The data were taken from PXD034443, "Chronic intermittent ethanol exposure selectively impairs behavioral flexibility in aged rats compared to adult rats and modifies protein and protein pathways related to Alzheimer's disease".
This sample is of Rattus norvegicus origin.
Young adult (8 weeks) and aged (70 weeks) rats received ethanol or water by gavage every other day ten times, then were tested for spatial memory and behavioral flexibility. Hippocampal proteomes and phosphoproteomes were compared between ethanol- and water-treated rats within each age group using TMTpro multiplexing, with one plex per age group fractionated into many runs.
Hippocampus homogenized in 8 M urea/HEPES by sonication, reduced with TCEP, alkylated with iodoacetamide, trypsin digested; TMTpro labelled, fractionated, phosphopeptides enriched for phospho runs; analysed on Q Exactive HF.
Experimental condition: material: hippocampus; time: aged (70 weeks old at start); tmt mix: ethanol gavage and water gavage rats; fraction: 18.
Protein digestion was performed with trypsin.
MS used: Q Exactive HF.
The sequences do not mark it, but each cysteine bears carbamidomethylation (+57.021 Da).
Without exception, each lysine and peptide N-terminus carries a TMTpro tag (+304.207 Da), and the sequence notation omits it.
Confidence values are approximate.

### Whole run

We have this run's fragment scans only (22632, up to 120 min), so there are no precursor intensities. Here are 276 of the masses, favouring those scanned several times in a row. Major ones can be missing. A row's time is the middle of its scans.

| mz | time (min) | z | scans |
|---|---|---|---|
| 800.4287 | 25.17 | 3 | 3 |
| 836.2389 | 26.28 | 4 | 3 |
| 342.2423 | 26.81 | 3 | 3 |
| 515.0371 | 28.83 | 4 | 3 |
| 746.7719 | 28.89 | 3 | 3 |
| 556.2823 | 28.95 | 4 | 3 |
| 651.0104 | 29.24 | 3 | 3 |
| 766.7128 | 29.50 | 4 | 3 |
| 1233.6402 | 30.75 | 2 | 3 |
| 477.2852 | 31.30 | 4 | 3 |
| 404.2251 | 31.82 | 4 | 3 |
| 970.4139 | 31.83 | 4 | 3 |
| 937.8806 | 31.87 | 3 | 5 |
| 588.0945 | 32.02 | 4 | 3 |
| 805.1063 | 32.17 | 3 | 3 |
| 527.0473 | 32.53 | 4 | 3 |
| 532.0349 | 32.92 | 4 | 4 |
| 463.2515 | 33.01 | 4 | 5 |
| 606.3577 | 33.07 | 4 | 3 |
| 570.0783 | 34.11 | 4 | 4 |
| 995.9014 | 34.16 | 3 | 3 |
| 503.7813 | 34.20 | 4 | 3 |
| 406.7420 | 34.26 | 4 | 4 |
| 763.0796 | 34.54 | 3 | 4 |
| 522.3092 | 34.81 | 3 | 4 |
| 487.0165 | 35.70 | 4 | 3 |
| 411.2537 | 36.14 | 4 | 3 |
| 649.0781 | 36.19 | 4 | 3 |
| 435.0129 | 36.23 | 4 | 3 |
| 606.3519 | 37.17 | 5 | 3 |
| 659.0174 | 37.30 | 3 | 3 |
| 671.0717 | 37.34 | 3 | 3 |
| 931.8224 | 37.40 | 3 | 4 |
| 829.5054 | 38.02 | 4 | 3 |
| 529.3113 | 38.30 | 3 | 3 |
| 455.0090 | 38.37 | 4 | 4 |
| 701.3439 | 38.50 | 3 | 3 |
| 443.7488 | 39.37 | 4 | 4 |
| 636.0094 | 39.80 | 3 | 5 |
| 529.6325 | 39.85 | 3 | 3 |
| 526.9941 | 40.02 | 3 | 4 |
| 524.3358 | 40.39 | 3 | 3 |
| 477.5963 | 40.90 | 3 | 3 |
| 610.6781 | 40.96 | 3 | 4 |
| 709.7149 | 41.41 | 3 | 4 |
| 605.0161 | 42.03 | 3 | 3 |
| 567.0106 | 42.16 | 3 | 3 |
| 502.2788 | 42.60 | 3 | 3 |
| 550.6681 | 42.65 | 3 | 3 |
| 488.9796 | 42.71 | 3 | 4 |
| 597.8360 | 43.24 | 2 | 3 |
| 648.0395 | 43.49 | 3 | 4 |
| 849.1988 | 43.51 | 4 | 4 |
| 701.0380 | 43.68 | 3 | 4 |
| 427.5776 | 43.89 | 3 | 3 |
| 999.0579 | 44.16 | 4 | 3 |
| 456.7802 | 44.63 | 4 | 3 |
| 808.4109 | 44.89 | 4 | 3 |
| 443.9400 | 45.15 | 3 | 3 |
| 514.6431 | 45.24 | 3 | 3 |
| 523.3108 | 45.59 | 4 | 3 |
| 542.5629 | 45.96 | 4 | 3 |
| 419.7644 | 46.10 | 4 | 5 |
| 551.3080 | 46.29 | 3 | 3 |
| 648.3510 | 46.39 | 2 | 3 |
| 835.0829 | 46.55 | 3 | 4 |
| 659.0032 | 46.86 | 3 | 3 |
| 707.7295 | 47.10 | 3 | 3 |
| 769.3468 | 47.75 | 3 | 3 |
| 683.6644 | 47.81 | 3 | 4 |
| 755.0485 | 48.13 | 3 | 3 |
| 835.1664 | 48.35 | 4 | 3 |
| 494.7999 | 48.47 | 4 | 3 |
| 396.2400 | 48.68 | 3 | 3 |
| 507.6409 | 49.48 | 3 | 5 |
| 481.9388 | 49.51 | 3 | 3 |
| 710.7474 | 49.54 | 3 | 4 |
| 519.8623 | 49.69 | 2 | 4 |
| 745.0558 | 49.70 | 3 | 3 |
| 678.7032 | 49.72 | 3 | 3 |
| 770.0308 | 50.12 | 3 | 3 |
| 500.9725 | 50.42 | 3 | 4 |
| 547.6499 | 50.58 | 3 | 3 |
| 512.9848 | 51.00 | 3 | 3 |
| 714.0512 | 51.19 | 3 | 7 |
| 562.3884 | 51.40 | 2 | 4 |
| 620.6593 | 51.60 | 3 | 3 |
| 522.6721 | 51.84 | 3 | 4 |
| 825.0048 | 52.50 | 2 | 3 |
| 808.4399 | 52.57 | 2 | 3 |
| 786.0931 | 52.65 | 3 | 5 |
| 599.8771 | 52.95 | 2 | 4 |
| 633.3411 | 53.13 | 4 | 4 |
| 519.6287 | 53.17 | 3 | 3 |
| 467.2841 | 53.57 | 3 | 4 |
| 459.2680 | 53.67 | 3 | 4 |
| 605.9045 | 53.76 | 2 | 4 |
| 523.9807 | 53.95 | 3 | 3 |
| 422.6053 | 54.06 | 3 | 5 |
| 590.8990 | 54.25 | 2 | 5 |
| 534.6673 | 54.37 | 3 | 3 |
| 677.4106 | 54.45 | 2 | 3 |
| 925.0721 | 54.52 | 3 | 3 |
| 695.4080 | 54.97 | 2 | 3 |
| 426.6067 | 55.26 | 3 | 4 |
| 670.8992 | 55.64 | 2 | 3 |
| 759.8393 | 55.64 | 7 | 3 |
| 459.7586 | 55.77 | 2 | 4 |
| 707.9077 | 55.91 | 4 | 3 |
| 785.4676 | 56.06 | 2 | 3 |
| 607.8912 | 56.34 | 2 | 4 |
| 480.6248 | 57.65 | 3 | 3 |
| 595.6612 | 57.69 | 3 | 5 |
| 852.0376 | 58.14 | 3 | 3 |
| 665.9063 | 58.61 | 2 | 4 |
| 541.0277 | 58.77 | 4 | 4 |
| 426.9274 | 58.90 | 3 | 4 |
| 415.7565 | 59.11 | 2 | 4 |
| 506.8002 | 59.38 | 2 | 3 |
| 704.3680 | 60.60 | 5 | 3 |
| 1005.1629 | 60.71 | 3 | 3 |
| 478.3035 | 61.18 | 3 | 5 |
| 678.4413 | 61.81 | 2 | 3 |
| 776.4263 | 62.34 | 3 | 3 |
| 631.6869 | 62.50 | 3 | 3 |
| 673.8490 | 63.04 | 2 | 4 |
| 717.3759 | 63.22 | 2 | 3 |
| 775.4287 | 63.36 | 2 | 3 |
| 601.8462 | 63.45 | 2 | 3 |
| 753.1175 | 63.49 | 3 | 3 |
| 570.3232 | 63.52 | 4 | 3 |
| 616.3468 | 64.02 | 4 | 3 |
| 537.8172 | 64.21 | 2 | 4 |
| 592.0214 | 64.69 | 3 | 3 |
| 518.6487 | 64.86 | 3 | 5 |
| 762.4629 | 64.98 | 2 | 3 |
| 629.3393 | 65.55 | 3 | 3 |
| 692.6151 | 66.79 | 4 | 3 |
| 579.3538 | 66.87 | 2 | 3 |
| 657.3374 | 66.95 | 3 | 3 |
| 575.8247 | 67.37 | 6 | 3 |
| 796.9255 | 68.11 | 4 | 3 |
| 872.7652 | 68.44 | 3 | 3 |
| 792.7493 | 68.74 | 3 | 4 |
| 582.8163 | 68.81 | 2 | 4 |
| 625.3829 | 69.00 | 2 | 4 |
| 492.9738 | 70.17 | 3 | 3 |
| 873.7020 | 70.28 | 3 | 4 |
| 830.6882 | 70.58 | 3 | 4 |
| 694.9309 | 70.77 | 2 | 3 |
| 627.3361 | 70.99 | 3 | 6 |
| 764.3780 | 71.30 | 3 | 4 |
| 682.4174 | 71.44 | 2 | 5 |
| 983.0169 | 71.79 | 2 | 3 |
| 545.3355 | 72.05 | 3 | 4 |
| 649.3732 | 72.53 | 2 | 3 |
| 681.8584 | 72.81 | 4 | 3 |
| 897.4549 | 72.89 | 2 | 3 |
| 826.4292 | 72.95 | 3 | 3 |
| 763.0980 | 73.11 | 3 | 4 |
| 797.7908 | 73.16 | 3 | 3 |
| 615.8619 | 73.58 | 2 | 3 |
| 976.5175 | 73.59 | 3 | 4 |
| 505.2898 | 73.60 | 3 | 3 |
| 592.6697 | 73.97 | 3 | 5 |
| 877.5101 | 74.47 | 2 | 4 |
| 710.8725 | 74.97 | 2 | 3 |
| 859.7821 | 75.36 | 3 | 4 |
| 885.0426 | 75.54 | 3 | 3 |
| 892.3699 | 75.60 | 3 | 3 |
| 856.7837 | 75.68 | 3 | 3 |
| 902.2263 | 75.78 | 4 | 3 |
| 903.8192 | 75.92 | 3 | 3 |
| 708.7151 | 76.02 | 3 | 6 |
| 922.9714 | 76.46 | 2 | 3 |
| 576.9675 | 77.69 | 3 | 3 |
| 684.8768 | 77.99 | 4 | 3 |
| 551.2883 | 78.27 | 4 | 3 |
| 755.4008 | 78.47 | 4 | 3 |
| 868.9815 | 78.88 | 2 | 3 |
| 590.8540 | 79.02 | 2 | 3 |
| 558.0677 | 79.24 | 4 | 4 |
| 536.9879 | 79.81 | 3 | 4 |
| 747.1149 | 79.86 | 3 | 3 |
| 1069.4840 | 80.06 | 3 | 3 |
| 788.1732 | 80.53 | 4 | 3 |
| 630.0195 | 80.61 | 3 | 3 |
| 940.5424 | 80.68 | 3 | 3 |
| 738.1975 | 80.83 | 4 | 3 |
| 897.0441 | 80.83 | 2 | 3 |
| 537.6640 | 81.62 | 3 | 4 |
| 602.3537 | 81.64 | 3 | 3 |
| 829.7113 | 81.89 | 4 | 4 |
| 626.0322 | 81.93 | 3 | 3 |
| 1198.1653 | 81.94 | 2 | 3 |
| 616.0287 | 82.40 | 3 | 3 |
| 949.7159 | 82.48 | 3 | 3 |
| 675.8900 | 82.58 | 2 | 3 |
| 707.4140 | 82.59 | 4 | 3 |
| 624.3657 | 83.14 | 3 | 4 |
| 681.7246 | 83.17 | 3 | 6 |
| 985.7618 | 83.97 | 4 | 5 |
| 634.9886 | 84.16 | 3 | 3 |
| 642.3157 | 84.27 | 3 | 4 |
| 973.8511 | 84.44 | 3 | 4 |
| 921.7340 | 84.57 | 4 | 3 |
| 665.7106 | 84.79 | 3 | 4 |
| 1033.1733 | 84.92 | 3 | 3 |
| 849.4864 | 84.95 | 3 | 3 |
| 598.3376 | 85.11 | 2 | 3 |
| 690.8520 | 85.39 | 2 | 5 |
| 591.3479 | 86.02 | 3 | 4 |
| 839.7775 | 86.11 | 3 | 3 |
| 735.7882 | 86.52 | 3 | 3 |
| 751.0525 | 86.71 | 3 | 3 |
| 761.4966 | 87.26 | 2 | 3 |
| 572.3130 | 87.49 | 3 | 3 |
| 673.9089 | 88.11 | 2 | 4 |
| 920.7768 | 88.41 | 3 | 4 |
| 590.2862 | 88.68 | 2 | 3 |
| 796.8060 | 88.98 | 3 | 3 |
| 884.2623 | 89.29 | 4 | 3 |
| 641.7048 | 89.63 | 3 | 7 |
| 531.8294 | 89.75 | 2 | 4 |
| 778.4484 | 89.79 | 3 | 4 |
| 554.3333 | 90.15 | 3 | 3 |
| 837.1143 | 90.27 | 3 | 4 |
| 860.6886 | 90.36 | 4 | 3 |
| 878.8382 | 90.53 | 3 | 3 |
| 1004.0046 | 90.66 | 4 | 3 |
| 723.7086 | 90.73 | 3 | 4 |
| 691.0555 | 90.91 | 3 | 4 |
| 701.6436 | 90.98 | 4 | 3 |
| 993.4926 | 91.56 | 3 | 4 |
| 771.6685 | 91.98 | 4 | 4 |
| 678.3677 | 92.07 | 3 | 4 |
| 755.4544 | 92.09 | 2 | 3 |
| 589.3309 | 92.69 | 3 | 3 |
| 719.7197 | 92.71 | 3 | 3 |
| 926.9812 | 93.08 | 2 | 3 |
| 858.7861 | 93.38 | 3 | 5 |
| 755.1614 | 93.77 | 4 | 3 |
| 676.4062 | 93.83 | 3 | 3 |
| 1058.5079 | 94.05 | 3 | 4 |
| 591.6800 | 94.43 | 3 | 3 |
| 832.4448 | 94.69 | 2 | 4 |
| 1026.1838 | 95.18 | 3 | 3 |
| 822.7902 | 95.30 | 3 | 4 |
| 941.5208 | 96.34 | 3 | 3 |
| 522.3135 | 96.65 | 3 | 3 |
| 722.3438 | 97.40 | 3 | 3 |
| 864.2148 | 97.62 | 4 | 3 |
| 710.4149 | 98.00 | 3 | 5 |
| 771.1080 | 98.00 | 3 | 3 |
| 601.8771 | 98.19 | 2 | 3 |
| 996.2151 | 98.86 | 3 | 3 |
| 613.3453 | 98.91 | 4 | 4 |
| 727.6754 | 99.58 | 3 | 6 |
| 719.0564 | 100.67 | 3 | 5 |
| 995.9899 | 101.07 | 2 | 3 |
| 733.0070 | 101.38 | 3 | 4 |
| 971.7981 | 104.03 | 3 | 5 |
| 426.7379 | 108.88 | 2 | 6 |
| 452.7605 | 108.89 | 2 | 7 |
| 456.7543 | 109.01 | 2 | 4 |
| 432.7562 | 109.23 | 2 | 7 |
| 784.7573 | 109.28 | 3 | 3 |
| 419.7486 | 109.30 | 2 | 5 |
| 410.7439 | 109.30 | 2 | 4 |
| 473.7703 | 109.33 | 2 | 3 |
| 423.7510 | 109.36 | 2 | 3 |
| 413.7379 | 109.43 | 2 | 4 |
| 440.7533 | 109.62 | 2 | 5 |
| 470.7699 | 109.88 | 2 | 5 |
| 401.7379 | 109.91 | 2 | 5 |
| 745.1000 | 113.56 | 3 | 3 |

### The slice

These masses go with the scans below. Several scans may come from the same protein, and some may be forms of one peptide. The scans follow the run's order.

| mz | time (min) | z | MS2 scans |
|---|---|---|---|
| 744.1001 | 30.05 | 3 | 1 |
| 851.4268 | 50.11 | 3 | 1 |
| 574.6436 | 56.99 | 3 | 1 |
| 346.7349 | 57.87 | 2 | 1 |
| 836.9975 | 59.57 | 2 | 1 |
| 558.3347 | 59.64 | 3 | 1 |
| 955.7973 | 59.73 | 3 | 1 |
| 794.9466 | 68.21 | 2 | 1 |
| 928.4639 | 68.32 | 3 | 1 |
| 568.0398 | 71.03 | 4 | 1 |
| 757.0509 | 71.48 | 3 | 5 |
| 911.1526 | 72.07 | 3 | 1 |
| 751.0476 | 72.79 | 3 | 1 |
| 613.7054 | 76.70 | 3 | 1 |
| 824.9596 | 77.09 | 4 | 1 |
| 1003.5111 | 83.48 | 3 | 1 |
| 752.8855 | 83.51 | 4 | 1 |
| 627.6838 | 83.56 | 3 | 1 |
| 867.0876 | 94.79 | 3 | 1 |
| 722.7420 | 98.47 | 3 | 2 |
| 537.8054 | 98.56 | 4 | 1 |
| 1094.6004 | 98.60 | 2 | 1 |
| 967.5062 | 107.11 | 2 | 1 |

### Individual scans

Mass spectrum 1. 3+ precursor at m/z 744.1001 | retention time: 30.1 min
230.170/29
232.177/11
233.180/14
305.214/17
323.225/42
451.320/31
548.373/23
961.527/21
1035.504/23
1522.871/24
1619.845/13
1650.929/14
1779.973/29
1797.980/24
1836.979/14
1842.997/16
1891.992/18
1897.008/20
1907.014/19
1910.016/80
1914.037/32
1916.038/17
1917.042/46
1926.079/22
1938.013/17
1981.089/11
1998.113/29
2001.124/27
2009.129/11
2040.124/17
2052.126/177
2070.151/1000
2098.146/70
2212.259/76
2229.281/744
Likeliest peptide: ERELEKEQEK, 90%
Fragment annotation: 451.32 = y1+ | 1779.97 = b9+ | 1522.87 = b7+ | 961.53 = b5+ | 305.21 = cleaved tag | 1650.93 = b8+

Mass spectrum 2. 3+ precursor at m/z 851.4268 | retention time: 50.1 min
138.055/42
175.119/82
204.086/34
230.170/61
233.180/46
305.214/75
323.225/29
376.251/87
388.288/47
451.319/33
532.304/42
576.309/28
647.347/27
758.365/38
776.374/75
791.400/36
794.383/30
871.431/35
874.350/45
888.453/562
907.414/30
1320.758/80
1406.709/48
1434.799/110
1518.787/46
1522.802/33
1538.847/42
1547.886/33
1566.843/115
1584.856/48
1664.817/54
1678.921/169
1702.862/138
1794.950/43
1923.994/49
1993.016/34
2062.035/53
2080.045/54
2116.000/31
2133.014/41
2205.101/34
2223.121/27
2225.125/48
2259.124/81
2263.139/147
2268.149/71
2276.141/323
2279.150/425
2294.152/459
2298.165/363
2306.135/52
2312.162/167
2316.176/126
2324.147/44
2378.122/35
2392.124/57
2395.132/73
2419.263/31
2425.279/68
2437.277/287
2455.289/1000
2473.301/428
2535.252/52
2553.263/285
Likeliest peptide: ASS(ph)EDMLNKPGSASSGVAR, 60%; AS(ph)SEDMLNKPGSASSGVAR, 35%
Positional isomers that this scan does not fully resolve.
Fragment annotation for the leading candidate: 888.45 = y10+ | 1678.92 = y14+ | 1566.84 = b9-H3PO4+ | 1434.80 = y12+ | 376.25 = b1+ | 175.12 = y1+ | 1320.76 = y11+ | 305.21 = cleaved tag | 776.37 = b5-H3PO4+ | 1664.82 = b9+ | 874.35 = b5+ | 532.30 = b3-H3PO4+ | 2133.01 = b15-H2O+ | 791.40 = y9+ | 871.43 = y10-NH3+ | 1547.89 = y13+ | 907.41 = b6-H3PO4+ | 576.31 = y6+ | 647.35 = y7+

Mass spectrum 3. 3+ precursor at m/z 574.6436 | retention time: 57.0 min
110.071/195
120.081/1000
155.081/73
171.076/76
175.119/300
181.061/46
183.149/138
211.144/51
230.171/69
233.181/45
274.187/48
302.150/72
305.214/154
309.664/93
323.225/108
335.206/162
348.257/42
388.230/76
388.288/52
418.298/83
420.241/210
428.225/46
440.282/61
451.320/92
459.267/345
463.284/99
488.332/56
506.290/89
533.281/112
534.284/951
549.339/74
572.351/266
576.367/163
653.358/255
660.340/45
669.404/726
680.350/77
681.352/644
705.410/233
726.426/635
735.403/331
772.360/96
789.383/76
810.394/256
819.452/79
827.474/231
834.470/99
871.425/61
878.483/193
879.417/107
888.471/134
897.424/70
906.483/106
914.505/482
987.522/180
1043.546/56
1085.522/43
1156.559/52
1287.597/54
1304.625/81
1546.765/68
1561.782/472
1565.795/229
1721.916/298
Likeliest peptide: LMADVVEEEARR, 90%
Fragment annotation: 735.40 = b4+ | 175.12 = y1+ | 1721.92 = precursor+ | 987.52 = y8+ | 305.21 = cleaved tag | 834.47 = b5+ | 772.36 = y6-NH3+ | 418.30 = b1+ | 1304.63 = y11+ | 789.38 = y6+ | 549.34 = b2+ | 871.43 = y7-NH3+ | 1287.60 = y11-NH3+ | 1156.56 = y10-NH3+ | 660.34 = y5+ | 1085.52 = y9-NH3+
Probable co-eluting peptide: DNFESTGPLANVR (3+, m/z 575.30): 274.19 = y2+ | 388.23 = y3+ | 459.27 = y4+ | 534.28 = b2+ | 572.35 = y5+ | 669.40 = y6+ | 681.35 = b3+ | 726.43 = y7+ | 810.39 = b4+ | 827.47 = y8+ | 897.42 = b5+ | 914.51 = y9+ | 1043.55 = y10+

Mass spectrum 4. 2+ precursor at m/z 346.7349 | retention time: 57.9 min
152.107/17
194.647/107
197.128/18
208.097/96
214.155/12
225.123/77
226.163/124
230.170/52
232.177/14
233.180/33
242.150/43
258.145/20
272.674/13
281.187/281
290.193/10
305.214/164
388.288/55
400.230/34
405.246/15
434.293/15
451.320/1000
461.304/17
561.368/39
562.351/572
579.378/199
Likeliest peptide: not identified

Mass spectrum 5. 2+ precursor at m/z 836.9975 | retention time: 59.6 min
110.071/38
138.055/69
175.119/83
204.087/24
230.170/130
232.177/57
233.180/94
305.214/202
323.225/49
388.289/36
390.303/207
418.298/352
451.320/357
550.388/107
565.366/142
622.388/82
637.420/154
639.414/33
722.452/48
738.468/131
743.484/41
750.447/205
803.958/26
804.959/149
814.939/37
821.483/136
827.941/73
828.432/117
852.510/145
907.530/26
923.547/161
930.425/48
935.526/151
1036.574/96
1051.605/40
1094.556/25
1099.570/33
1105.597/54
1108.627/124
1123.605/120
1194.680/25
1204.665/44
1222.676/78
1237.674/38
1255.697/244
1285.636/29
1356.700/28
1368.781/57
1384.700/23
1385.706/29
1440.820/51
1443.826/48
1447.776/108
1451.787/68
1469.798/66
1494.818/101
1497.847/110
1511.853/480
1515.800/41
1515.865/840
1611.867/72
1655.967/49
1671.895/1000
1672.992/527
Likeliest peptide: IFGQANTSVK, 99%
Fragment annotation: 1672.99 = precursor+ | 451.32 = y1+ | 418.30 = b1+ | 1255.70 = y9+ | 390.30 = a1+ | 750.45 = b4+ | 305.21 = cleaved tag | 923.55 = y6+ | 637.42 = y3+ | 935.53 = b6+ | 852.51 = y5+ | 565.37 = b2+ | 821.48 = b5+ | 738.47 = y4+ | 1108.63 = y8+ | 1123.61 = b8+ | 550.39 = y2+ | 1036.57 = b7+ | 622.39 = b3+ | 1222.68 = b9+ | 1105.60 = b8-H2O+ | 722.45 = a4+ | 1204.67 = b9-H2O+ | 1051.61 = y7+ | 1237.67 = y9-H2O+ | 907.53 = a6+ | 1194.68 = a9+

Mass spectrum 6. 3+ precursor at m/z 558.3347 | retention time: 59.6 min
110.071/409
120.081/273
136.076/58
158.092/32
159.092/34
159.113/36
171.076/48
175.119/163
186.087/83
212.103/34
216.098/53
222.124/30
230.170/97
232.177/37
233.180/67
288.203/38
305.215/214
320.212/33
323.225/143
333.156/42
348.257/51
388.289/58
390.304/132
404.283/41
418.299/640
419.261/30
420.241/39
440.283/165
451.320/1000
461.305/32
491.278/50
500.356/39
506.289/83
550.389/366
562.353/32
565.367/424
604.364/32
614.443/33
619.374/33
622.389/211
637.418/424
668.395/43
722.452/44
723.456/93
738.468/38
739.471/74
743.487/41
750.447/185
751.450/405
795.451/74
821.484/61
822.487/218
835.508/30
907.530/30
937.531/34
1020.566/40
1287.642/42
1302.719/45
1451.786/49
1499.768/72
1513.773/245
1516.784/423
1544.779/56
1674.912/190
Same neutral mass as scan 5, in a different charge state and at about the same time. The peaks in common include that scan's b2+, b3+, b4+, b5+, y1+, y2+, y3+ and y4+.
Likeliest peptide: IFGQANTSVK, 99%
Fragment annotation: 451.32 = y1+ | 418.30 = b1+ | 565.37 = b2+ | 637.42 = y3+ | 550.39 = y2+ | 120.08 = imm. F | 305.22 = cleaved tag | 622.39 = b3+ | 750.45 = b4+ | 390.30 = a1+ | 186.09 = internal GQ | 821.48 = b5+ | 216.10 = internal NT | 722.45 = a4+ | 333.16 = internal FGQ | 738.47 = y4+ | 158.09 = internal GQ-CO

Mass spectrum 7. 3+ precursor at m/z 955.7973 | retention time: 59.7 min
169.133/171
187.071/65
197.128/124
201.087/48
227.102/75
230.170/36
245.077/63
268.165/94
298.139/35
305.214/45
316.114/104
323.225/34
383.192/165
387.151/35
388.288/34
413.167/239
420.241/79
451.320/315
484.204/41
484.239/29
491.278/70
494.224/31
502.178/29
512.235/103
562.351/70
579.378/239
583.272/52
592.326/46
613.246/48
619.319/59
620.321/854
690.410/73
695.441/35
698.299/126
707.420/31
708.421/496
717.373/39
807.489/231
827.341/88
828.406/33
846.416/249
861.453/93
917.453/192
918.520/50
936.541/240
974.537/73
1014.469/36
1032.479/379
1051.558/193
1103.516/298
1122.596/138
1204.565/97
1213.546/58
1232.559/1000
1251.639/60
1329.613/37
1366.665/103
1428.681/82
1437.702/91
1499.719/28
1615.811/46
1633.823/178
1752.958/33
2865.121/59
Likeliest peptide: DAEPEADAEPVADEADEVEQK, 99%
Fragment annotation: 1232.56 = b9+ | 620.32 = b3+ | 708.42 = y3+ | 1032.48 = b7+ | 451.32 = y1+ | 1103.52 = b8+ | 846.42 = b5+ | 413.17 = internal PEAD | 579.38 = y2+ | 807.49 = y4+ | 1051.56 = y6+ | 917.45 = b6+ | 1633.82 = y12+ | 169.13 = internal PV-CO | 383.19 = internal PVAD | 1122.60 = y7+ | 197.13 = internal PV | 316.11 = internal EAD | 512.24 = internal PVADE | 1366.67 = y9+ | 1204.57 = a9+ | 268.17 = internal PVA | 1437.70 = y10+ | 1428.68 = b11+ | 420.24 = b1+ | 227.10 = internal EP | 690.41 = y3-H2O+ | 562.35 = y2-NH3+ | 491.28 = b2+ | 187.07 = internal AD | 245.08 = internal DE | 1251.64 = y8+ | 583.27 = internal PVADEA | 918.52 = y5-H2O+ | 613.25 = internal PEADAE | 201.09 = internal AE | 1615.81 = y12-H2O+ | 592.33 = a3+ | 305.21 = cleaved tag | 484.20 = internal PEADA | 717.37 = b4+ | 1329.61 = b10+ | 1014.47 = b7-H2O+ | 298.14 = internal AEP | 387.15 = internal EADA | 828.41 = b5-H2O+ | 1499.72 = b12+

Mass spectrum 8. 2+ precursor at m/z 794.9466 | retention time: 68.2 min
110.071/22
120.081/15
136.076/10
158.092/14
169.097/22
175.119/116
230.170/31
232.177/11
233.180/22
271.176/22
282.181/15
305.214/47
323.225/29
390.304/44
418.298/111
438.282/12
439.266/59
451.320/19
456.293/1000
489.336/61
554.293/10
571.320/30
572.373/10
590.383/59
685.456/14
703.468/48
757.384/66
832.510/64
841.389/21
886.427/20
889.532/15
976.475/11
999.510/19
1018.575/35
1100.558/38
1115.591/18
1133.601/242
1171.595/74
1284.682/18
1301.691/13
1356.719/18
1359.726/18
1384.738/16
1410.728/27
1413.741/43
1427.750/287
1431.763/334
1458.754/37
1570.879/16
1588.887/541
Likeliest peptide: LATLEGEDPALR, 99%
Fragment annotation: 456.29 = y4+ | 1588.89 = precursor+ | 1133.60 = b8+ | 175.12 = y1+ | 418.30 = b1+ | 1171.60 = y11+ | 757.38 = y7+ | 832.51 = b5+ | 489.34 = b2+ | 439.27 = y4-NH3+ | 590.38 = b3+ | 703.47 = b4+ | 305.21 = cleaved tag | 390.30 = a1+ | 1100.56 = y10+ | 1018.58 = b7+ | 571.32 = y5+ | 169.10 = internal PA | 271.18 = y2-NH3+ | 886.43 = y8+ | 999.51 = y9+ | 1115.59 = b8-H2O+ | 889.53 = b6+ | 282.18 = internal PAL | 158.09 = y1-NH3+ | 685.46 = b4-H2O+ | 1301.69 = b10+ | 438.28 = y4-H2O+ | 572.37 = b3-H2O+ | 554.29 = y5-NH3+

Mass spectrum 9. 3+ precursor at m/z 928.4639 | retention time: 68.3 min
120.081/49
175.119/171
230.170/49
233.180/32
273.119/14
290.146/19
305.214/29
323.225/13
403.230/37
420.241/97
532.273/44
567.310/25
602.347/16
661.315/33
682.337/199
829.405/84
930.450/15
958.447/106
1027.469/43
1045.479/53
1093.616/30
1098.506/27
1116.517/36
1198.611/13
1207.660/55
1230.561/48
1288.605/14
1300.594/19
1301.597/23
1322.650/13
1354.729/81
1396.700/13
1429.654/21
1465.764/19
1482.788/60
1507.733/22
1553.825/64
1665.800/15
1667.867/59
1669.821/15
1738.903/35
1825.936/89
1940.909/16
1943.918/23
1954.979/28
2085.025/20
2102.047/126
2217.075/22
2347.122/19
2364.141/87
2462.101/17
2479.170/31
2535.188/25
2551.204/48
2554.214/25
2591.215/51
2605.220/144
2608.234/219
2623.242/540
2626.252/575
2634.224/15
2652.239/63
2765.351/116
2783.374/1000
Likeliest peptide: DFDFESANAQFNKEEIDR, 99%
Fragment annotation: 2783.37 = precursor+ | 682.34 = b3+ | 175.12 = y1+ | 2102.05 = y15+ | 958.45 = b5+ | 420.24 = b1+ | 1825.94 = y13+ | 2364.14 = y17+ | 829.41 = b4+ | 1354.73 = y8+ | 1553.83 = y10+ | 1482.79 = y9+ | 1667.87 = y11+ | 1207.66 = y7+ | 1045.48 = b6+ | 120.08 = imm. F | 1230.56 = b8+ | 532.27 = y4+ | 1027.47 = b6-H2O+ | 403.23 = y3+ | 1116.52 = b7+ | 1738.90 = y12+ | 661.32 = y5+ | 1093.62 = y6+ | 305.21 = cleaved tag | 1954.98 = y14+ | 1098.51 = b7-H2O+ | 567.31 = b2+ | 1301.60 = b9+ | 2217.08 = y16+ | 1429.65 = b10+ | 2085.03 = y15-NH3+ | 1465.76 = y9-NH3+ | 2347.12 = y17-NH3+ | 290.15 = y2+ | 930.45 = a5+ | 273.12 = y2-NH3+

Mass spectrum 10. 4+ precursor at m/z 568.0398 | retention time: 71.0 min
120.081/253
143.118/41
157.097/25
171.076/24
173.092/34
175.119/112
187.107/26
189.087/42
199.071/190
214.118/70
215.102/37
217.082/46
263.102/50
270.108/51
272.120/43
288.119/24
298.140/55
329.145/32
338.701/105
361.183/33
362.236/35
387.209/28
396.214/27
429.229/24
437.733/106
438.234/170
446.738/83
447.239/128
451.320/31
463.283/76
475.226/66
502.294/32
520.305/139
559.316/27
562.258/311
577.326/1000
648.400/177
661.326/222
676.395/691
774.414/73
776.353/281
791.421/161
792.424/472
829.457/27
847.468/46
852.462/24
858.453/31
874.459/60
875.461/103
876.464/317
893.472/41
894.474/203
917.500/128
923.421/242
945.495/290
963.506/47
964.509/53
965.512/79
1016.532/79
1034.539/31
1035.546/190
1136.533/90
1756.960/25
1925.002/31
Likeliest peptide: GTGGVDTAAVGGVFDVSNADR, 99%
Fragment annotation: 577.33 = b4+ | 676.40 = b5+ | 562.26 = y5+ | 945.50 = b8-H2O+ | 776.35 = y7+ | 120.08 = imm. F | 923.42 = y8+ | 661.33 = y6+ | 199.07 = internal DT-H2O | 648.40 = a5+ | 791.42 = b6+ | 520.31 = b3+ | 175.12 = y1+ | 1136.53 = y11+ | 1016.53 = b9-H2O+ | 463.28 = b2+ | 214.12 = internal GGV | 475.23 = y4+ | 874.46 = b7-H2O+ | 964.51 = b8+ isotope | 270.11 = internal DTA-H2O | 263.10 = internal FD | 963.51 = b8+ | 217.08 = internal DT | 189.09 = internal DT-CO | 215.10 = internal VD | 362.24 = b1+ | 173.09 = internal TA | 361.18 = y3+ | 502.29 = b3-H2O+ | 329.15 = internal GGVD | 1034.54 = b9+ | 559.32 = b4-H2O+ | 187.11 = internal VS | 157.10 = internal GV | 288.12 = internal DTA

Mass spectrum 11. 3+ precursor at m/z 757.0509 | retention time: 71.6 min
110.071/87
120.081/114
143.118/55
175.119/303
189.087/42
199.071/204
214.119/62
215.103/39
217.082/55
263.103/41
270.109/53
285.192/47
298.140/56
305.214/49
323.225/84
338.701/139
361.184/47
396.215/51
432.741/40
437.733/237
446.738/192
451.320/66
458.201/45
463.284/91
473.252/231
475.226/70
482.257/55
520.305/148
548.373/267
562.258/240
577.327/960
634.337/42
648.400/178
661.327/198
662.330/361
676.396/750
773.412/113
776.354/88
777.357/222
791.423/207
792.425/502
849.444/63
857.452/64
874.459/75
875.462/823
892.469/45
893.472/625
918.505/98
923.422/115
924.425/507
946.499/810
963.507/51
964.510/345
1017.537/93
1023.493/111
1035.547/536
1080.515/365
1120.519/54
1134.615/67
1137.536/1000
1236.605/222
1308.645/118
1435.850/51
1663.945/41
Same neutral mass as scan 10, at another charge. The peaks in common include scan 10's b8+, y1+, y3+, y4+, y5+, y6+, y7+ and y8+.
Likeliest peptide: GTGGVDTAAVGGVFDVSNADR, 99%
Fragment annotation: 577.33 = b4+ | 676.40 = b5+ | 175.12 = y1+ | 562.26 = y5+ | 791.42 = b6+ | 661.33 = y6+ | 648.40 = a5+ | 520.31 = b3+ | 923.42 = y8+ | 120.08 = imm. F | 773.41 = b6-H2O+ | 463.28 = b2+ | 776.35 = y7+ | 874.46 = b7-H2O+ | 475.23 = y4+ | 214.12 = internal GGV | 963.51 = b8+ | 305.21 = cleaved tag | 361.18 = y3+ | 892.47 = b7+ | 458.20 = y4-NH3+

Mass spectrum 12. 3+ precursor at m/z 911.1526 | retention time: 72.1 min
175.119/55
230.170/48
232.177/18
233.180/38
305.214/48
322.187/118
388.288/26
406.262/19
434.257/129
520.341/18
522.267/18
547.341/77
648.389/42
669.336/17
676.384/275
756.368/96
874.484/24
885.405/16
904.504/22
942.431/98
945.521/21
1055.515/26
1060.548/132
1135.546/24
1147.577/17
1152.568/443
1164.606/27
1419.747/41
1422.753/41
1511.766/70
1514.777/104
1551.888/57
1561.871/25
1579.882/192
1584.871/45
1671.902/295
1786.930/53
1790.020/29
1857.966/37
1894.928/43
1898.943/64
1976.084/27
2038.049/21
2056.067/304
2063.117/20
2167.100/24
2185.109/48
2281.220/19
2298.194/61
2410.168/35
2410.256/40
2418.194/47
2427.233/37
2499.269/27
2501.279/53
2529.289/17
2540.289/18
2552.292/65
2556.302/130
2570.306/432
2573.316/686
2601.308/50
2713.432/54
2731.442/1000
Likeliest peptide: ELEPTADSKPLGESFAEFR, 99%
Fragment annotation: 2731.44 = precursor+ | 1152.57 = y10+ | 2056.07 = y16+ | 1671.90 = y12+ | 676.38 = b3+ | 1579.88 = b9+ | 1060.55 = b7+ | 434.26 = b1+ | 322.19 = y2+ | 942.43 = y8+ | 756.37 = y6+ | 547.34 = b2+ | 2298.19 = y18+ | 1551.89 = a9+ | 175.12 = y1+ | 1786.93 = y13+ | 2185.11 = y17+ | 305.21 = cleaved tag | 1584.87 = y11+ | 648.39 = a3+ | 2410.26 = b17+ | 1857.97 = y14+ | 1790.02 = b11+ | 1976.08 = b13+ | 1055.52 = y9+ | 1561.87 = b9-H2O+ | 1135.55 = y10-NH3+ | 874.48 = b5+ | 2167.10 = y17-H2O+ | 904.50 = internal PTADSK | 945.52 = b6+ | 2038.05 = y16-H2O+ | 2063.12 = b14+ | 406.26 = a1+ | 2281.22 = b16+ | 520.34 = internal SK | 2540.29 = b18-NH3+ | 522.27 = y4+ | 669.34 = y5+ | 1147.58 = b8+ | 885.41 = y7+

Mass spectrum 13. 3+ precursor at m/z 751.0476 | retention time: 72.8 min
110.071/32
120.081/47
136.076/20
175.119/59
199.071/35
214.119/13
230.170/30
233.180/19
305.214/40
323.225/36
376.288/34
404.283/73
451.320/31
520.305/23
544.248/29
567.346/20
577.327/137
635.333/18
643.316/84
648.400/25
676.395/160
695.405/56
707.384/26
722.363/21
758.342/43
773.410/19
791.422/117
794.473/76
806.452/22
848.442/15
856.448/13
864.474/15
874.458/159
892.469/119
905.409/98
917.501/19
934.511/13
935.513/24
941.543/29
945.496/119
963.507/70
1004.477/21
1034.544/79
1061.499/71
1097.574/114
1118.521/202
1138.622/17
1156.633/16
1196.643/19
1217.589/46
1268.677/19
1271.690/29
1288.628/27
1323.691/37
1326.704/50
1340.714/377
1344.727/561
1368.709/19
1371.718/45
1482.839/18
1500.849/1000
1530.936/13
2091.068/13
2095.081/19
Relative to scan 10, the neutral mass is about 18.01 Da lighter. Shared peaks include scan 10's b3+, b4+, b5+, b6+, b8+, b9+ and y1+. Shifted by that mass: scan 10's y5+ to 544.25, y6+ to 643.32, y7+ to 758.34, y8+ to 905.41, y11+ to 1118.52.
Likeliest peptide: GTGGVDTAAVGGVFDVS(-h2o)NADR, 50%; GTGGVDTAAVGGVFDVSNAD(-h2o)R, 35%; something unlisted, 15%
Positional isomers that this scan does not fully resolve.
Fragment annotation for the leading candidate: 1118.52 = y11+ | 676.40 = b5+ | 874.46 = b7-H2O+ | 577.33 = b4+ | 945.50 = b8-H2O+ | 892.47 = b7+ | 791.42 = b6+ | 905.41 = y8+ | 643.32 = y6+ | 1034.54 = b9+ | 1061.50 = y10+ | 963.51 = b8+ | 175.12 = y1+ | 120.08 = imm. F | 1217.59 = y12+ | 758.34 = y7+ | 305.21 = cleaved tag | 544.25 = y5+ | 1288.63 = y13+ | 648.40 = a5+ | 935.51 = a8+ | 520.31 = b3+ | 1004.48 = y9+ | 773.41 = b6-H2O+ | 864.47 = a7+ | 214.12 = internal GGV

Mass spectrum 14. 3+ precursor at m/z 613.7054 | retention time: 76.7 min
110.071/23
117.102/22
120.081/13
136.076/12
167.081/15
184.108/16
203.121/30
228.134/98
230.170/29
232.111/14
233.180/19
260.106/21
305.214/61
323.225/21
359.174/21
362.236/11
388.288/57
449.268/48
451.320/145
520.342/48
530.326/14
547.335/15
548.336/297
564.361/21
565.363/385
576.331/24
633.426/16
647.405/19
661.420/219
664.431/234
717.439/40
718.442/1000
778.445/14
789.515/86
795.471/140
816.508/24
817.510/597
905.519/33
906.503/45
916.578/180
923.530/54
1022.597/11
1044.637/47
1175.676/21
Likeliest peptide: GSVIGVVQMVNK, 99%
Fragment annotation: 718.44 = b5+ | 817.51 = b6+ | 565.36 = y2+ | 548.34 = b3+ | 664.43 = y3+ | 661.42 = b4+ | 916.58 = b7+ | 451.32 = y1+ | 795.47 = y4+ | 228.13 = internal VQ | 789.52 = a6+ | 305.21 = cleaved tag | 923.53 = y5+ | 520.34 = a3+ | 449.27 = b2+ | 1044.64 = b8+ | 906.50 = y5-NH3+ | 260.11 = internal QM | 1175.68 = b9+ | 359.17 = internal VQM | 647.41 = y3-NH3+ | 633.43 = a4+ | 232.11 = internal QM-CO | 778.45 = y4-NH3+ | 530.33 = b3-H2O+ | 362.24 = b1+ | 1022.60 = y6+

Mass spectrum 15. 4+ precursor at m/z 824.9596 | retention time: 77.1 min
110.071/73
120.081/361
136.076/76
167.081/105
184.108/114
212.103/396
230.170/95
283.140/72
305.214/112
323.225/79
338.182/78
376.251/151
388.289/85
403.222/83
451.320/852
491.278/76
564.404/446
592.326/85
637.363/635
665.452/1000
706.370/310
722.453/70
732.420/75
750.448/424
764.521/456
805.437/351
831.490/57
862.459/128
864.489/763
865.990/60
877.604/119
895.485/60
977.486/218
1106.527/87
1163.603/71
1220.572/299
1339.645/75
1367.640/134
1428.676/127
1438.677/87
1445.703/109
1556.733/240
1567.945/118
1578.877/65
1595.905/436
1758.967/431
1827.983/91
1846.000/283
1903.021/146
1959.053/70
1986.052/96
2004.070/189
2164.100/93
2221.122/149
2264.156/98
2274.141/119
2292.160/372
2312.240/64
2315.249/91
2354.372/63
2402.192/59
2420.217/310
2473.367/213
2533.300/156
Likeliest peptide: AFNINPSDKYSGTCGAQLVTLK, 99%
Fragment annotation: 665.45 = y3+ | 451.32 = y1+ | 864.49 = b5+ | 637.36 = b3+ | 764.52 = y4+ | 564.40 = y2+ | 1595.91 = b9+ | 1758.97 = b10+ | 750.45 = b4+ | 212.10 = internal NP | 2292.16 = b16+ | 120.08 = imm. F | 2420.22 = b17+ | 1846.00 = b11+ | 2004.07 = b13+ | 2533.30 = b18+ | 376.25 = b1+ | 2221.12 = b15+ | 1903.02 = b12+ | 2274.14 = b16-H2O+ | 877.60 = y5+ | 184.11 = internal NP-CO | 305.21 = cleaved tag | 2264.16 = a16+ | 1986.05 = b13-H2O+ | 2164.10 = b14+ | 1827.98 = b11-H2O+ | 136.08 = imm. Y | 732.42 = internal PSDK | 1163.60 = b8+ | 722.45 = a4+ | 1578.88 = b9-NH3+ | 895.49 = internal PSDKY | 2402.19 = b17-H2O+

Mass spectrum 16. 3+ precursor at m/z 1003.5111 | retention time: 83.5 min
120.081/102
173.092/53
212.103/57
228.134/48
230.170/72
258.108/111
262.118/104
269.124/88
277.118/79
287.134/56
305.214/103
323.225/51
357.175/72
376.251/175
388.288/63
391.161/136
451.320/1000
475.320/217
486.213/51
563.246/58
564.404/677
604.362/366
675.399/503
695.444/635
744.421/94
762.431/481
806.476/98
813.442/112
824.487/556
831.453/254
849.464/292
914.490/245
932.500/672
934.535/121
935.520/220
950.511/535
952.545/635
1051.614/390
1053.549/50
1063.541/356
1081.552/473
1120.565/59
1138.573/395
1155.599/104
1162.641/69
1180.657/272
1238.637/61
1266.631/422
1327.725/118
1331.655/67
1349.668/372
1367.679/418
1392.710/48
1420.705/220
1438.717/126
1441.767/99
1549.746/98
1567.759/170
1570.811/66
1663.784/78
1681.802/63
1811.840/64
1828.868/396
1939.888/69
Likeliest peptide: AVEASSTMGQTAENFEVQEMLK, 99%
Fragment annotation: 451.32 = y1+ | 564.40 = y2+ | 932.50 = b7-H2O+ | 952.55 = y5+ | 695.44 = y3+ | 824.49 = y4+ | 950.51 = b7+ | 675.40 = b4+ | 762.43 = b5+ | 1081.55 = b8+ | 1266.63 = b10+ | 1367.68 = b11+ | 1828.87 = b15+ | 1138.57 = b9+ | 1051.61 = y6+ | 1349.67 = b11-H2O+ | 604.36 = b3+ | 1063.54 = b8-H2O+ | 849.46 = b6+ | 1180.66 = y7+ | 831.45 = b6-H2O+ | 935.52 = y5-NH3+ | 1420.71 = b12-H2O+ | 475.32 = b2+ | 376.25 = b1+ | 1567.76 = b13+ | 391.16 = internal ENF | 1438.72 = b12+ | 934.54 = y5-H2O+ | 1327.73 = y8+ | 258.11 = internal QE | 262.12 = internal NF | 305.21 = cleaved tag | 120.08 = imm. F | 1441.77 = y9+ | 806.48 = y4-H2O+ | 1549.75 = b13-H2O+ | 744.42 = b5-H2O+ | 269.12 = internal GQT-H2O | 277.12 = internal FE | 1663.78 = b14-H2O+ | 357.18 = internal EVQ | 1939.89 = b16-H2O+ | 1162.64 = y7-H2O+ | 1570.81 = y10+ | 1811.84 = b15-NH3+ | 1681.80 = b14+ | 1238.64 = a10+ | 1120.57 = b9-H2O+ | 287.13 = internal GQT | 173.09 = internal TA | 1053.55 = a8+ | 228.13 = internal VQ

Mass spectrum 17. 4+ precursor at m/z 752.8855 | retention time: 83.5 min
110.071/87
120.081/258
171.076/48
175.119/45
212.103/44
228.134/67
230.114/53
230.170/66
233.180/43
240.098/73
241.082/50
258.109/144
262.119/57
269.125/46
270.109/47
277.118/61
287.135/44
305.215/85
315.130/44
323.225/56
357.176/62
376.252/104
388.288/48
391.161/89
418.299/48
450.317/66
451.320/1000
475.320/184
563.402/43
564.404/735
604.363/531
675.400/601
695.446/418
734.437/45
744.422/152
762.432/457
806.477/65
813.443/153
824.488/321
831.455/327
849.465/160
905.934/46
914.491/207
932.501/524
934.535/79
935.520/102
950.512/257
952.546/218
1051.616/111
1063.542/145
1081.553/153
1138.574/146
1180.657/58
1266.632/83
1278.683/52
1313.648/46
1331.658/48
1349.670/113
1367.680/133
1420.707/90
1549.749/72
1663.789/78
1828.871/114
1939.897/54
The same neutral mass as scan 16, in a different charge state and at about the same time. Recurring here: that scan's b15+, y1+, y2+, y3+, y4+, y5+, y6+ and y7+.
Likeliest peptide: AVEASSTMGQTAENFEVQEMLK, 99%
Fragment annotation: 451.32 = y1+ | 564.40 = y2+ | 675.40 = b4+ | 604.36 = b3+ | 932.50 = b7-H2O+ | 762.43 = b5+ | 695.45 = y3+ | 831.46 = b6-H2O+ | 824.49 = y4+ | 120.08 = imm. F | 950.51 = b7+ | 952.55 = y5+ | 475.32 = b2+ | 849.47 = b6+ | 1081.55 = b8+ | 744.42 = b5-H2O+ | 1138.57 = b9+ | 1063.54 = b8-H2O+ | 258.11 = internal QE | 1367.68 = b11+ | 1828.87 = b15+ | 1349.67 = b11-H2O+ | 1051.62 = y6+ | 376.25 = b1+ | 935.52 = y5-NH3+ | 1420.71 = b12-H2O+ | 391.16 = internal ENF | 305.22 = cleaved tag | 1266.63 = b10+ | 934.54 = y5-H2O+ | 1663.79 = b14-H2O+ | 240.10 = internal QE-H2O | 1549.75 = b13-H2O+ | 228.13 = internal VQ | 806.48 = y4-H2O+ | 357.18 = internal EVQ | 277.12 = internal FE | 1180.66 = y7+ | 262.12 = internal NF | 1939.90 = b16-H2O+ | 230.11 = internal QT | 269.13 = internal GQT-H2O | 734.44 = a5+ | 287.14 = internal GQT | 212.10 = internal QT-H2O | 315.13 = internal AEN

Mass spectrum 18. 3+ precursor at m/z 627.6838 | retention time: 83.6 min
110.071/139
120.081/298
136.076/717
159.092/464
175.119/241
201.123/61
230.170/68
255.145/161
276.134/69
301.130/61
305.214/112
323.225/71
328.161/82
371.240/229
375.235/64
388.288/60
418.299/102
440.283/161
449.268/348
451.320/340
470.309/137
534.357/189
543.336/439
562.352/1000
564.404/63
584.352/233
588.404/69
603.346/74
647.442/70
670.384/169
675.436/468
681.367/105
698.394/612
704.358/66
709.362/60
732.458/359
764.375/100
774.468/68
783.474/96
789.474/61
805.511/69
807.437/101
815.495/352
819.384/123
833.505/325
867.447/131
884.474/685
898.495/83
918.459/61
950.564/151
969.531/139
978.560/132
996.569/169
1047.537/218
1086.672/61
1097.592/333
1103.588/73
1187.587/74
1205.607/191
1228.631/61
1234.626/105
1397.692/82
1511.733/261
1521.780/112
Likeliest peptide: GSLIGTYWNNVVPR picked at isotope +1, 99%
Fragment annotation: 562.35 = b3+ | 136.08 = imm. Y | 884.47 = y7+ | 698.39 = y6+ | 675.44 = b4+ | 159.09 = imm. W | 732.46 = b5+ | 815.50 = b6-H2O+ | 449.27 = b2+ | 833.51 = b6+ | 175.12 = y1+ | 584.35 = y5+ | 371.24 = y3+ | 1047.54 = y8+ | 1205.61 = y10+ | 534.36 = a3+ | 996.57 = b7+ | 255.15 = y2-NH3+ | 470.31 = y4+ | 978.56 = b7-H2O+ | 867.45 = y7-NH3+ | 305.21 = cleaved tag | 681.37 = y6-NH3+ | 328.16 = internal NNV | 1187.59 = y10-H2O+ | 647.44 = a4+ | 805.51 = a6+ | 301.13 = internal WN | 201.12 = internal SL

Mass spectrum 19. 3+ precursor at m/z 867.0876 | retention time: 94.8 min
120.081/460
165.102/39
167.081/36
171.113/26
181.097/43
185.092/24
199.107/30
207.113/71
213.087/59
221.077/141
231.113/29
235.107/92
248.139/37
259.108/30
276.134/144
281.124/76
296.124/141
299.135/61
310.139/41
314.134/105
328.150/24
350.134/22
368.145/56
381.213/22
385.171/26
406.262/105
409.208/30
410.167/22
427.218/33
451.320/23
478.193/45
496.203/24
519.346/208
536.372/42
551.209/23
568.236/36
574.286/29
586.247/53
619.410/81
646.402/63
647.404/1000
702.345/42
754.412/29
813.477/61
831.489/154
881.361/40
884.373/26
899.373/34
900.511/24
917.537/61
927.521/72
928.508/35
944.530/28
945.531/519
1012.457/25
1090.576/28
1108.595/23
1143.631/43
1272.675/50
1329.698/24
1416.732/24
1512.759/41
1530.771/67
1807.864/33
Likeliest peptide: TLQPSNPTEGSNPDTLFQFSD, 99%
Fragment annotation: 647.40 = b3+ | 945.53 = b6+ | 120.08 = imm. F | 519.35 = b2+ | 831.49 = b5+ | 276.13 = internal FQ | 221.08 = y2+ | 296.12 = internal PDT-H2O | 406.26 = b1+ | 314.13 = internal PDT | 235.11 = internal FS | 619.41 = a3+ | 281.12 = internal PSN-H2O | 927.52 = b6-H2O+ | 207.11 = internal FS-CO | 1530.77 = b12+ | 813.48 = b5-H2O+ | 917.54 = a6+ | 299.14 = internal PSN | 213.09 = internal PD | 368.15 = y3+ | 586.25 = internal PTEGSN | 1272.68 = b9+ | 478.19 = y4-H2O+ | 1143.63 = b8+ | 181.10 = internal PT-H2O | 702.35 = internal PDTLFQ | 310.14 = internal PTE-H2O | 1512.76 = b12-H2O+ | 248.14 = internal FQ-CO | 167.08 = internal PS-H2O | 928.51 = b6-NH3+ | 427.22 = internal PDTL | 199.11 = internal PT | 574.29 = internal PDTLF | 385.17 = internal PTEG | 171.11 = internal PT-CO | 496.20 = y4+ | 1329.70 = b10+ | 1416.73 = b11+ | 185.09 = internal PS | 328.15 = internal PTE | 350.13 = y3-H2O+

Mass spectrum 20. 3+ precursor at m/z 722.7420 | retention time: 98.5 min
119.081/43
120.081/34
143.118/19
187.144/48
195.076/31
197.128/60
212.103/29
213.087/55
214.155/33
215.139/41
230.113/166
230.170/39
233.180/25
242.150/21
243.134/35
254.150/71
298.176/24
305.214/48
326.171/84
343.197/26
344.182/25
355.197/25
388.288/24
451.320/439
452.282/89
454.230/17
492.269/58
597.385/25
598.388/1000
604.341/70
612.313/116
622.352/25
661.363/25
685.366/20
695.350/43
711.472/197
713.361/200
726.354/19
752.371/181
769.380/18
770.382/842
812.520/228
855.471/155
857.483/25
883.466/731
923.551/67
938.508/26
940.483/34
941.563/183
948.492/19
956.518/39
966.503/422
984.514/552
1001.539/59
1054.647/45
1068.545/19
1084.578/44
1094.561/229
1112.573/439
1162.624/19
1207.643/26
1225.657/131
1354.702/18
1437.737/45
Likeliest peptide: FCTGLTQIETLFK, 99%
Fragment annotation: 598.39 = y2+ | 770.38 = b4+ | 883.47 = b5+ | 984.51 = b6+ | 451.32 = y1+ | 1112.57 = b7+ | 966.50 = b6-H2O+ | 1094.56 = b7-H2O+ | 812.52 = y4+ | 713.36 = b3+ | 711.47 = y3+ | 941.56 = y5+ | 752.37 = b4-H2O+ | 230.11 = internal TQ | 855.47 = a5+ | 1225.66 = b8+ | 612.31 = b2+ | 452.28 = b1+ | 326.17 = internal IET-H2O | 923.55 = y5-H2O+ | 197.13 = internal LT-H2O | 305.21 = cleaved tag | 187.14 = internal LT-CO | 1437.74 = b10-H2O+ | 1054.65 = y6+ | 1084.58 = a7+ | 695.35 = b3-H2O+ | 215.14 = internal LT | 956.52 = a6+ | 243.13 = internal IE | 120.08 = imm. F | 214.16 = internal QI-CO | 212.10 = internal TQ-H2O | 343.20 = internal LTQ | 1207.64 = b8-H2O+ | 344.18 = internal IET | 242.15 = internal QI | 685.37 = a3+ | 1354.70 = b9+

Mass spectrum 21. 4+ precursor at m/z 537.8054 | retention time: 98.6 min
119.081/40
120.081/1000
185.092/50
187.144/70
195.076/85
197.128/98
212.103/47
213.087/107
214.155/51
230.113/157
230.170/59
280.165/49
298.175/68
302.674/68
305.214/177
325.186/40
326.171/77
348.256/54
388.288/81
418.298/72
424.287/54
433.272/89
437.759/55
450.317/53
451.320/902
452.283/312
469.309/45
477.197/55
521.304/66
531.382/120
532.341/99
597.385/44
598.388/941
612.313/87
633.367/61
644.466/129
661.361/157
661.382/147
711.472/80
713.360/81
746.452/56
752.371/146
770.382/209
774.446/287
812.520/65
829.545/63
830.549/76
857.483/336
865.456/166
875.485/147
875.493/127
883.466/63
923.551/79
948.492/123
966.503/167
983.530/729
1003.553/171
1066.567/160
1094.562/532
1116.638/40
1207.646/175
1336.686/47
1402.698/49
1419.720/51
Against scan 20, this peptide measures about 18.01 Da lighter. Shared peaks include scan 20's b2+, b3+, b4+, b5+, y1+, y2+, y3+ and y4+. Shifted by that mass: scan 20's b6+ to 966.50, b7+ to 1094.56, b8+ to 1207.65, b9+ to 1336.69.
Likeliest peptide: FCTGLT(-h2o)QIETLFK, 85%; something unlisted, 15%
Fragment annotation: 120.08 = imm. F | 598.39 = y2+ | 451.32 = y1+ | 1094.56 = b7+ | 452.28 = b1+ | 770.38 = b4+ | 305.21 = cleaved tag | 1207.65 = b8+ | 966.50 = b6+ | 865.46 = b5-H2O+ | 1066.57 = a7+ | 752.37 = b4-H2O+ | 948.49 = b6-H2O+ | 197.13 = internal LT(-h2o) | 612.31 = b2+ | 713.36 = b3+ | 711.47 = y3+ | 923.55 = y5-H2O+ | 812.52 = y4+ | 883.47 = b5+ | 424.29 = a1+ | 1419.72 = b10-H2O+ | 212.10 = internal T(-h2o)Q | 1336.69 = b9+ | 325.19 = internal LT(-h2o)Q

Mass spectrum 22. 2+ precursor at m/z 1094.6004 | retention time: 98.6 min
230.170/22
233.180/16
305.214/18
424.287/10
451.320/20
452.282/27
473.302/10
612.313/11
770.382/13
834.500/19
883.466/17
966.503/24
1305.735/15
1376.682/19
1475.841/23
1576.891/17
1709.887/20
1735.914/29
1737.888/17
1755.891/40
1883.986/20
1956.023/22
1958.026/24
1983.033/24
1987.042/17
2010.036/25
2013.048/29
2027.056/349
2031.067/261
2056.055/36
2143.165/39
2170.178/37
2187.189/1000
Likeliest peptide: FCTGLTQIETLFK with a sodium ion in place of a proton (+21.982 Da) (unlocalised), 40%; something unlisted, 60%
Fragment annotation: 452.28 = b1+ | 966.50 = b6-H2O+ | 1475.84 = y10+ | 451.32 = y1+ | 1709.89 = a12+ | 1376.68 = b9+ | 305.21 = cleaved tag | 883.47 = b5+ | 1576.89 = y11+ | 1737.89 = b12+ | 1305.74 = y8+ | 770.38 = b4+ | 612.31 = b2+ | 424.29 = a1+

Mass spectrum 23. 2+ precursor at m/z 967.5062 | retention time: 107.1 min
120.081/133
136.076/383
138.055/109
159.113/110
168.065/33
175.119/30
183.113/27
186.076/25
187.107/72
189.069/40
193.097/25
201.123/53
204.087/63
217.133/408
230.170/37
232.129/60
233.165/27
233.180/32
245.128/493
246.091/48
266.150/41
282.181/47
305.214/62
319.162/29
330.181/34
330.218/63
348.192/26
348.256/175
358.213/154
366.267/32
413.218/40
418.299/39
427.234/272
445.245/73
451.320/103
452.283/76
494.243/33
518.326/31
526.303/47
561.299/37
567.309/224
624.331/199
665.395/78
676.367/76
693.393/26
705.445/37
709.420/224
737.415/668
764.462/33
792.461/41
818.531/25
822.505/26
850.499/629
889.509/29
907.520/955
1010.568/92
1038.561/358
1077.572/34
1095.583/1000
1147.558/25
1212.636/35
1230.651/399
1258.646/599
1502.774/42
Likeliest peptide: FDGILGMGYPFISVN, 99%
Fragment annotation: 1095.58 = b8+ | 907.52 = b6+ | 737.42 = b4+ | 850.50 = b5+ | 1258.65 = b9+ | 245.13 = internal PF | 217.13 = internal PF-CO | 1230.65 = a9+ | 136.08 = imm. Y | 1038.56 = b7+ | 709.42 = a4+ | 567.31 = b2+ | 624.33 = b3+ | 358.21 = internal PFI | 120.08 = imm. F | 159.11 = internal SV-CO | 1010.57 = a7+ | 676.37 = y6+ | 452.28 = b1+ | 445.25 = internal PFIS | 187.11 = internal SV | 305.21 = cleaved tag | 232.13 = y2+ | 201.12 = internal IS | 246.09 = internal GMG | 1502.77 = b11+ | 189.07 = internal GM | 561.30 = y5-H2O+ | 1077.57 = b8-H2O+ | 330.18 = internal FIS-H2O | 319.16 = y3+ | 889.51 = b6-H2O+ | 183.11 = internal IS-H2O | 822.51 = a5+ | 348.19 = internal FIS

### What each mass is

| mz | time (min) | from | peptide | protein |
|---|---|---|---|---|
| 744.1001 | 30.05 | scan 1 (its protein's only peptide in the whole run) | ERELEKEQEK | Prrc2c (rests on one peptide) |
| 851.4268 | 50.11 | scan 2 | ASS(ph)EDMLNKPGSASSGVAR (site uncertain) | Specc1 |
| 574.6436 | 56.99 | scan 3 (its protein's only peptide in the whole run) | LMADVVEEEARR | Dcp1a (rests on one peptide) |
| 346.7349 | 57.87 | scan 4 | not assigned | - |
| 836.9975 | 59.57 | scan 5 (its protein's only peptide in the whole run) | IFGQANTSVK | Acsl1 (rests on one peptide) |
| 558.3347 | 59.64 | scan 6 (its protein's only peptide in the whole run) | IFGQANTSVK | Acsl1 (rests on one peptide) |
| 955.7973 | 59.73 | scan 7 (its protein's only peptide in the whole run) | DAEPEADAEPVADEADEVEQK | Pnoc (rests on one peptide) |
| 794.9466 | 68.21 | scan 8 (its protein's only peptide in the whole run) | LATLEGEDPALR | Psd2 (rests on one peptide) |
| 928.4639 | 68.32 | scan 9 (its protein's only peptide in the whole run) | DFDFESANAQFNKEEIDR | Lsm14a (rests on one peptide) |
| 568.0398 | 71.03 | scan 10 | GTGGVDTAAVGGVFDVSNADR | Ckb |
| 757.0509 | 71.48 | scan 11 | GTGGVDTAAVGGVFDVSNADR | Ckb |
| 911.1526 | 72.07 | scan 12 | ELEPTADSKPLGESFAEFR | Synrg |
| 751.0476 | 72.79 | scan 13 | GTGGVDTAAVGGVFDVS(-h2o)NADR (site uncertain) | Ckb |
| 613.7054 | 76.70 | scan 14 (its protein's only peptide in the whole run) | GSVIGVVQMVNK | Pde10a (rests on one peptide) |
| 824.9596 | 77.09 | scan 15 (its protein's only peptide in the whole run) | AFNINPSDKYSGTCGAQLVTLK | Lamp1 (rests on one peptide) |
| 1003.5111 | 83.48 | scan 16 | AVEASSTMGQTAENFEVQEMLK | Specc1 |
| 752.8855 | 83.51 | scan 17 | AVEASSTMGQTAENFEVQEMLK | Specc1 |
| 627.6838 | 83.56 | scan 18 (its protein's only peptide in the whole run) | GSLIGTYWNNVVPR picked at isotope +1 | Tecpr2 (rests on one peptide) |
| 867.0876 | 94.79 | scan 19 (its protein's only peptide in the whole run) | TLQPSNPTEGSNPDTLFQFSD | Rps6ka5 (rests on one peptide) |
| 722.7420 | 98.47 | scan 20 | FCTGLTQIETLFK | Ckb |
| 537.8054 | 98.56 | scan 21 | FCTGLT(-h2o)QIETLFK | Ckb |
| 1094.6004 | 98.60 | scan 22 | FCTGLTQIETLFK with a sodium ion in place of a proton (+21.982 Da); the site is not settled (only a guess) | Ckb, if the peptide is right |
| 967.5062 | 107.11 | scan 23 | FDGILGMGYPFISVN | Ctsd |

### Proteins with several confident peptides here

- Scans 2, 16 and 17: 2 peptides of Sperm antigen with calponin homology and coiled-coil domains 1 (Specc1, A0A0G2K5D7). These scans cover residues 53-71 and 564-585 of its 1058 residues.
- Scans 10, 11, 13, 20 and 21: 2 peptides of Creatine kinase B-type (Ckb, P07335). These scans cover residues 253-265 and 321-341 of its 381 residues. Scan 22 may belong here too.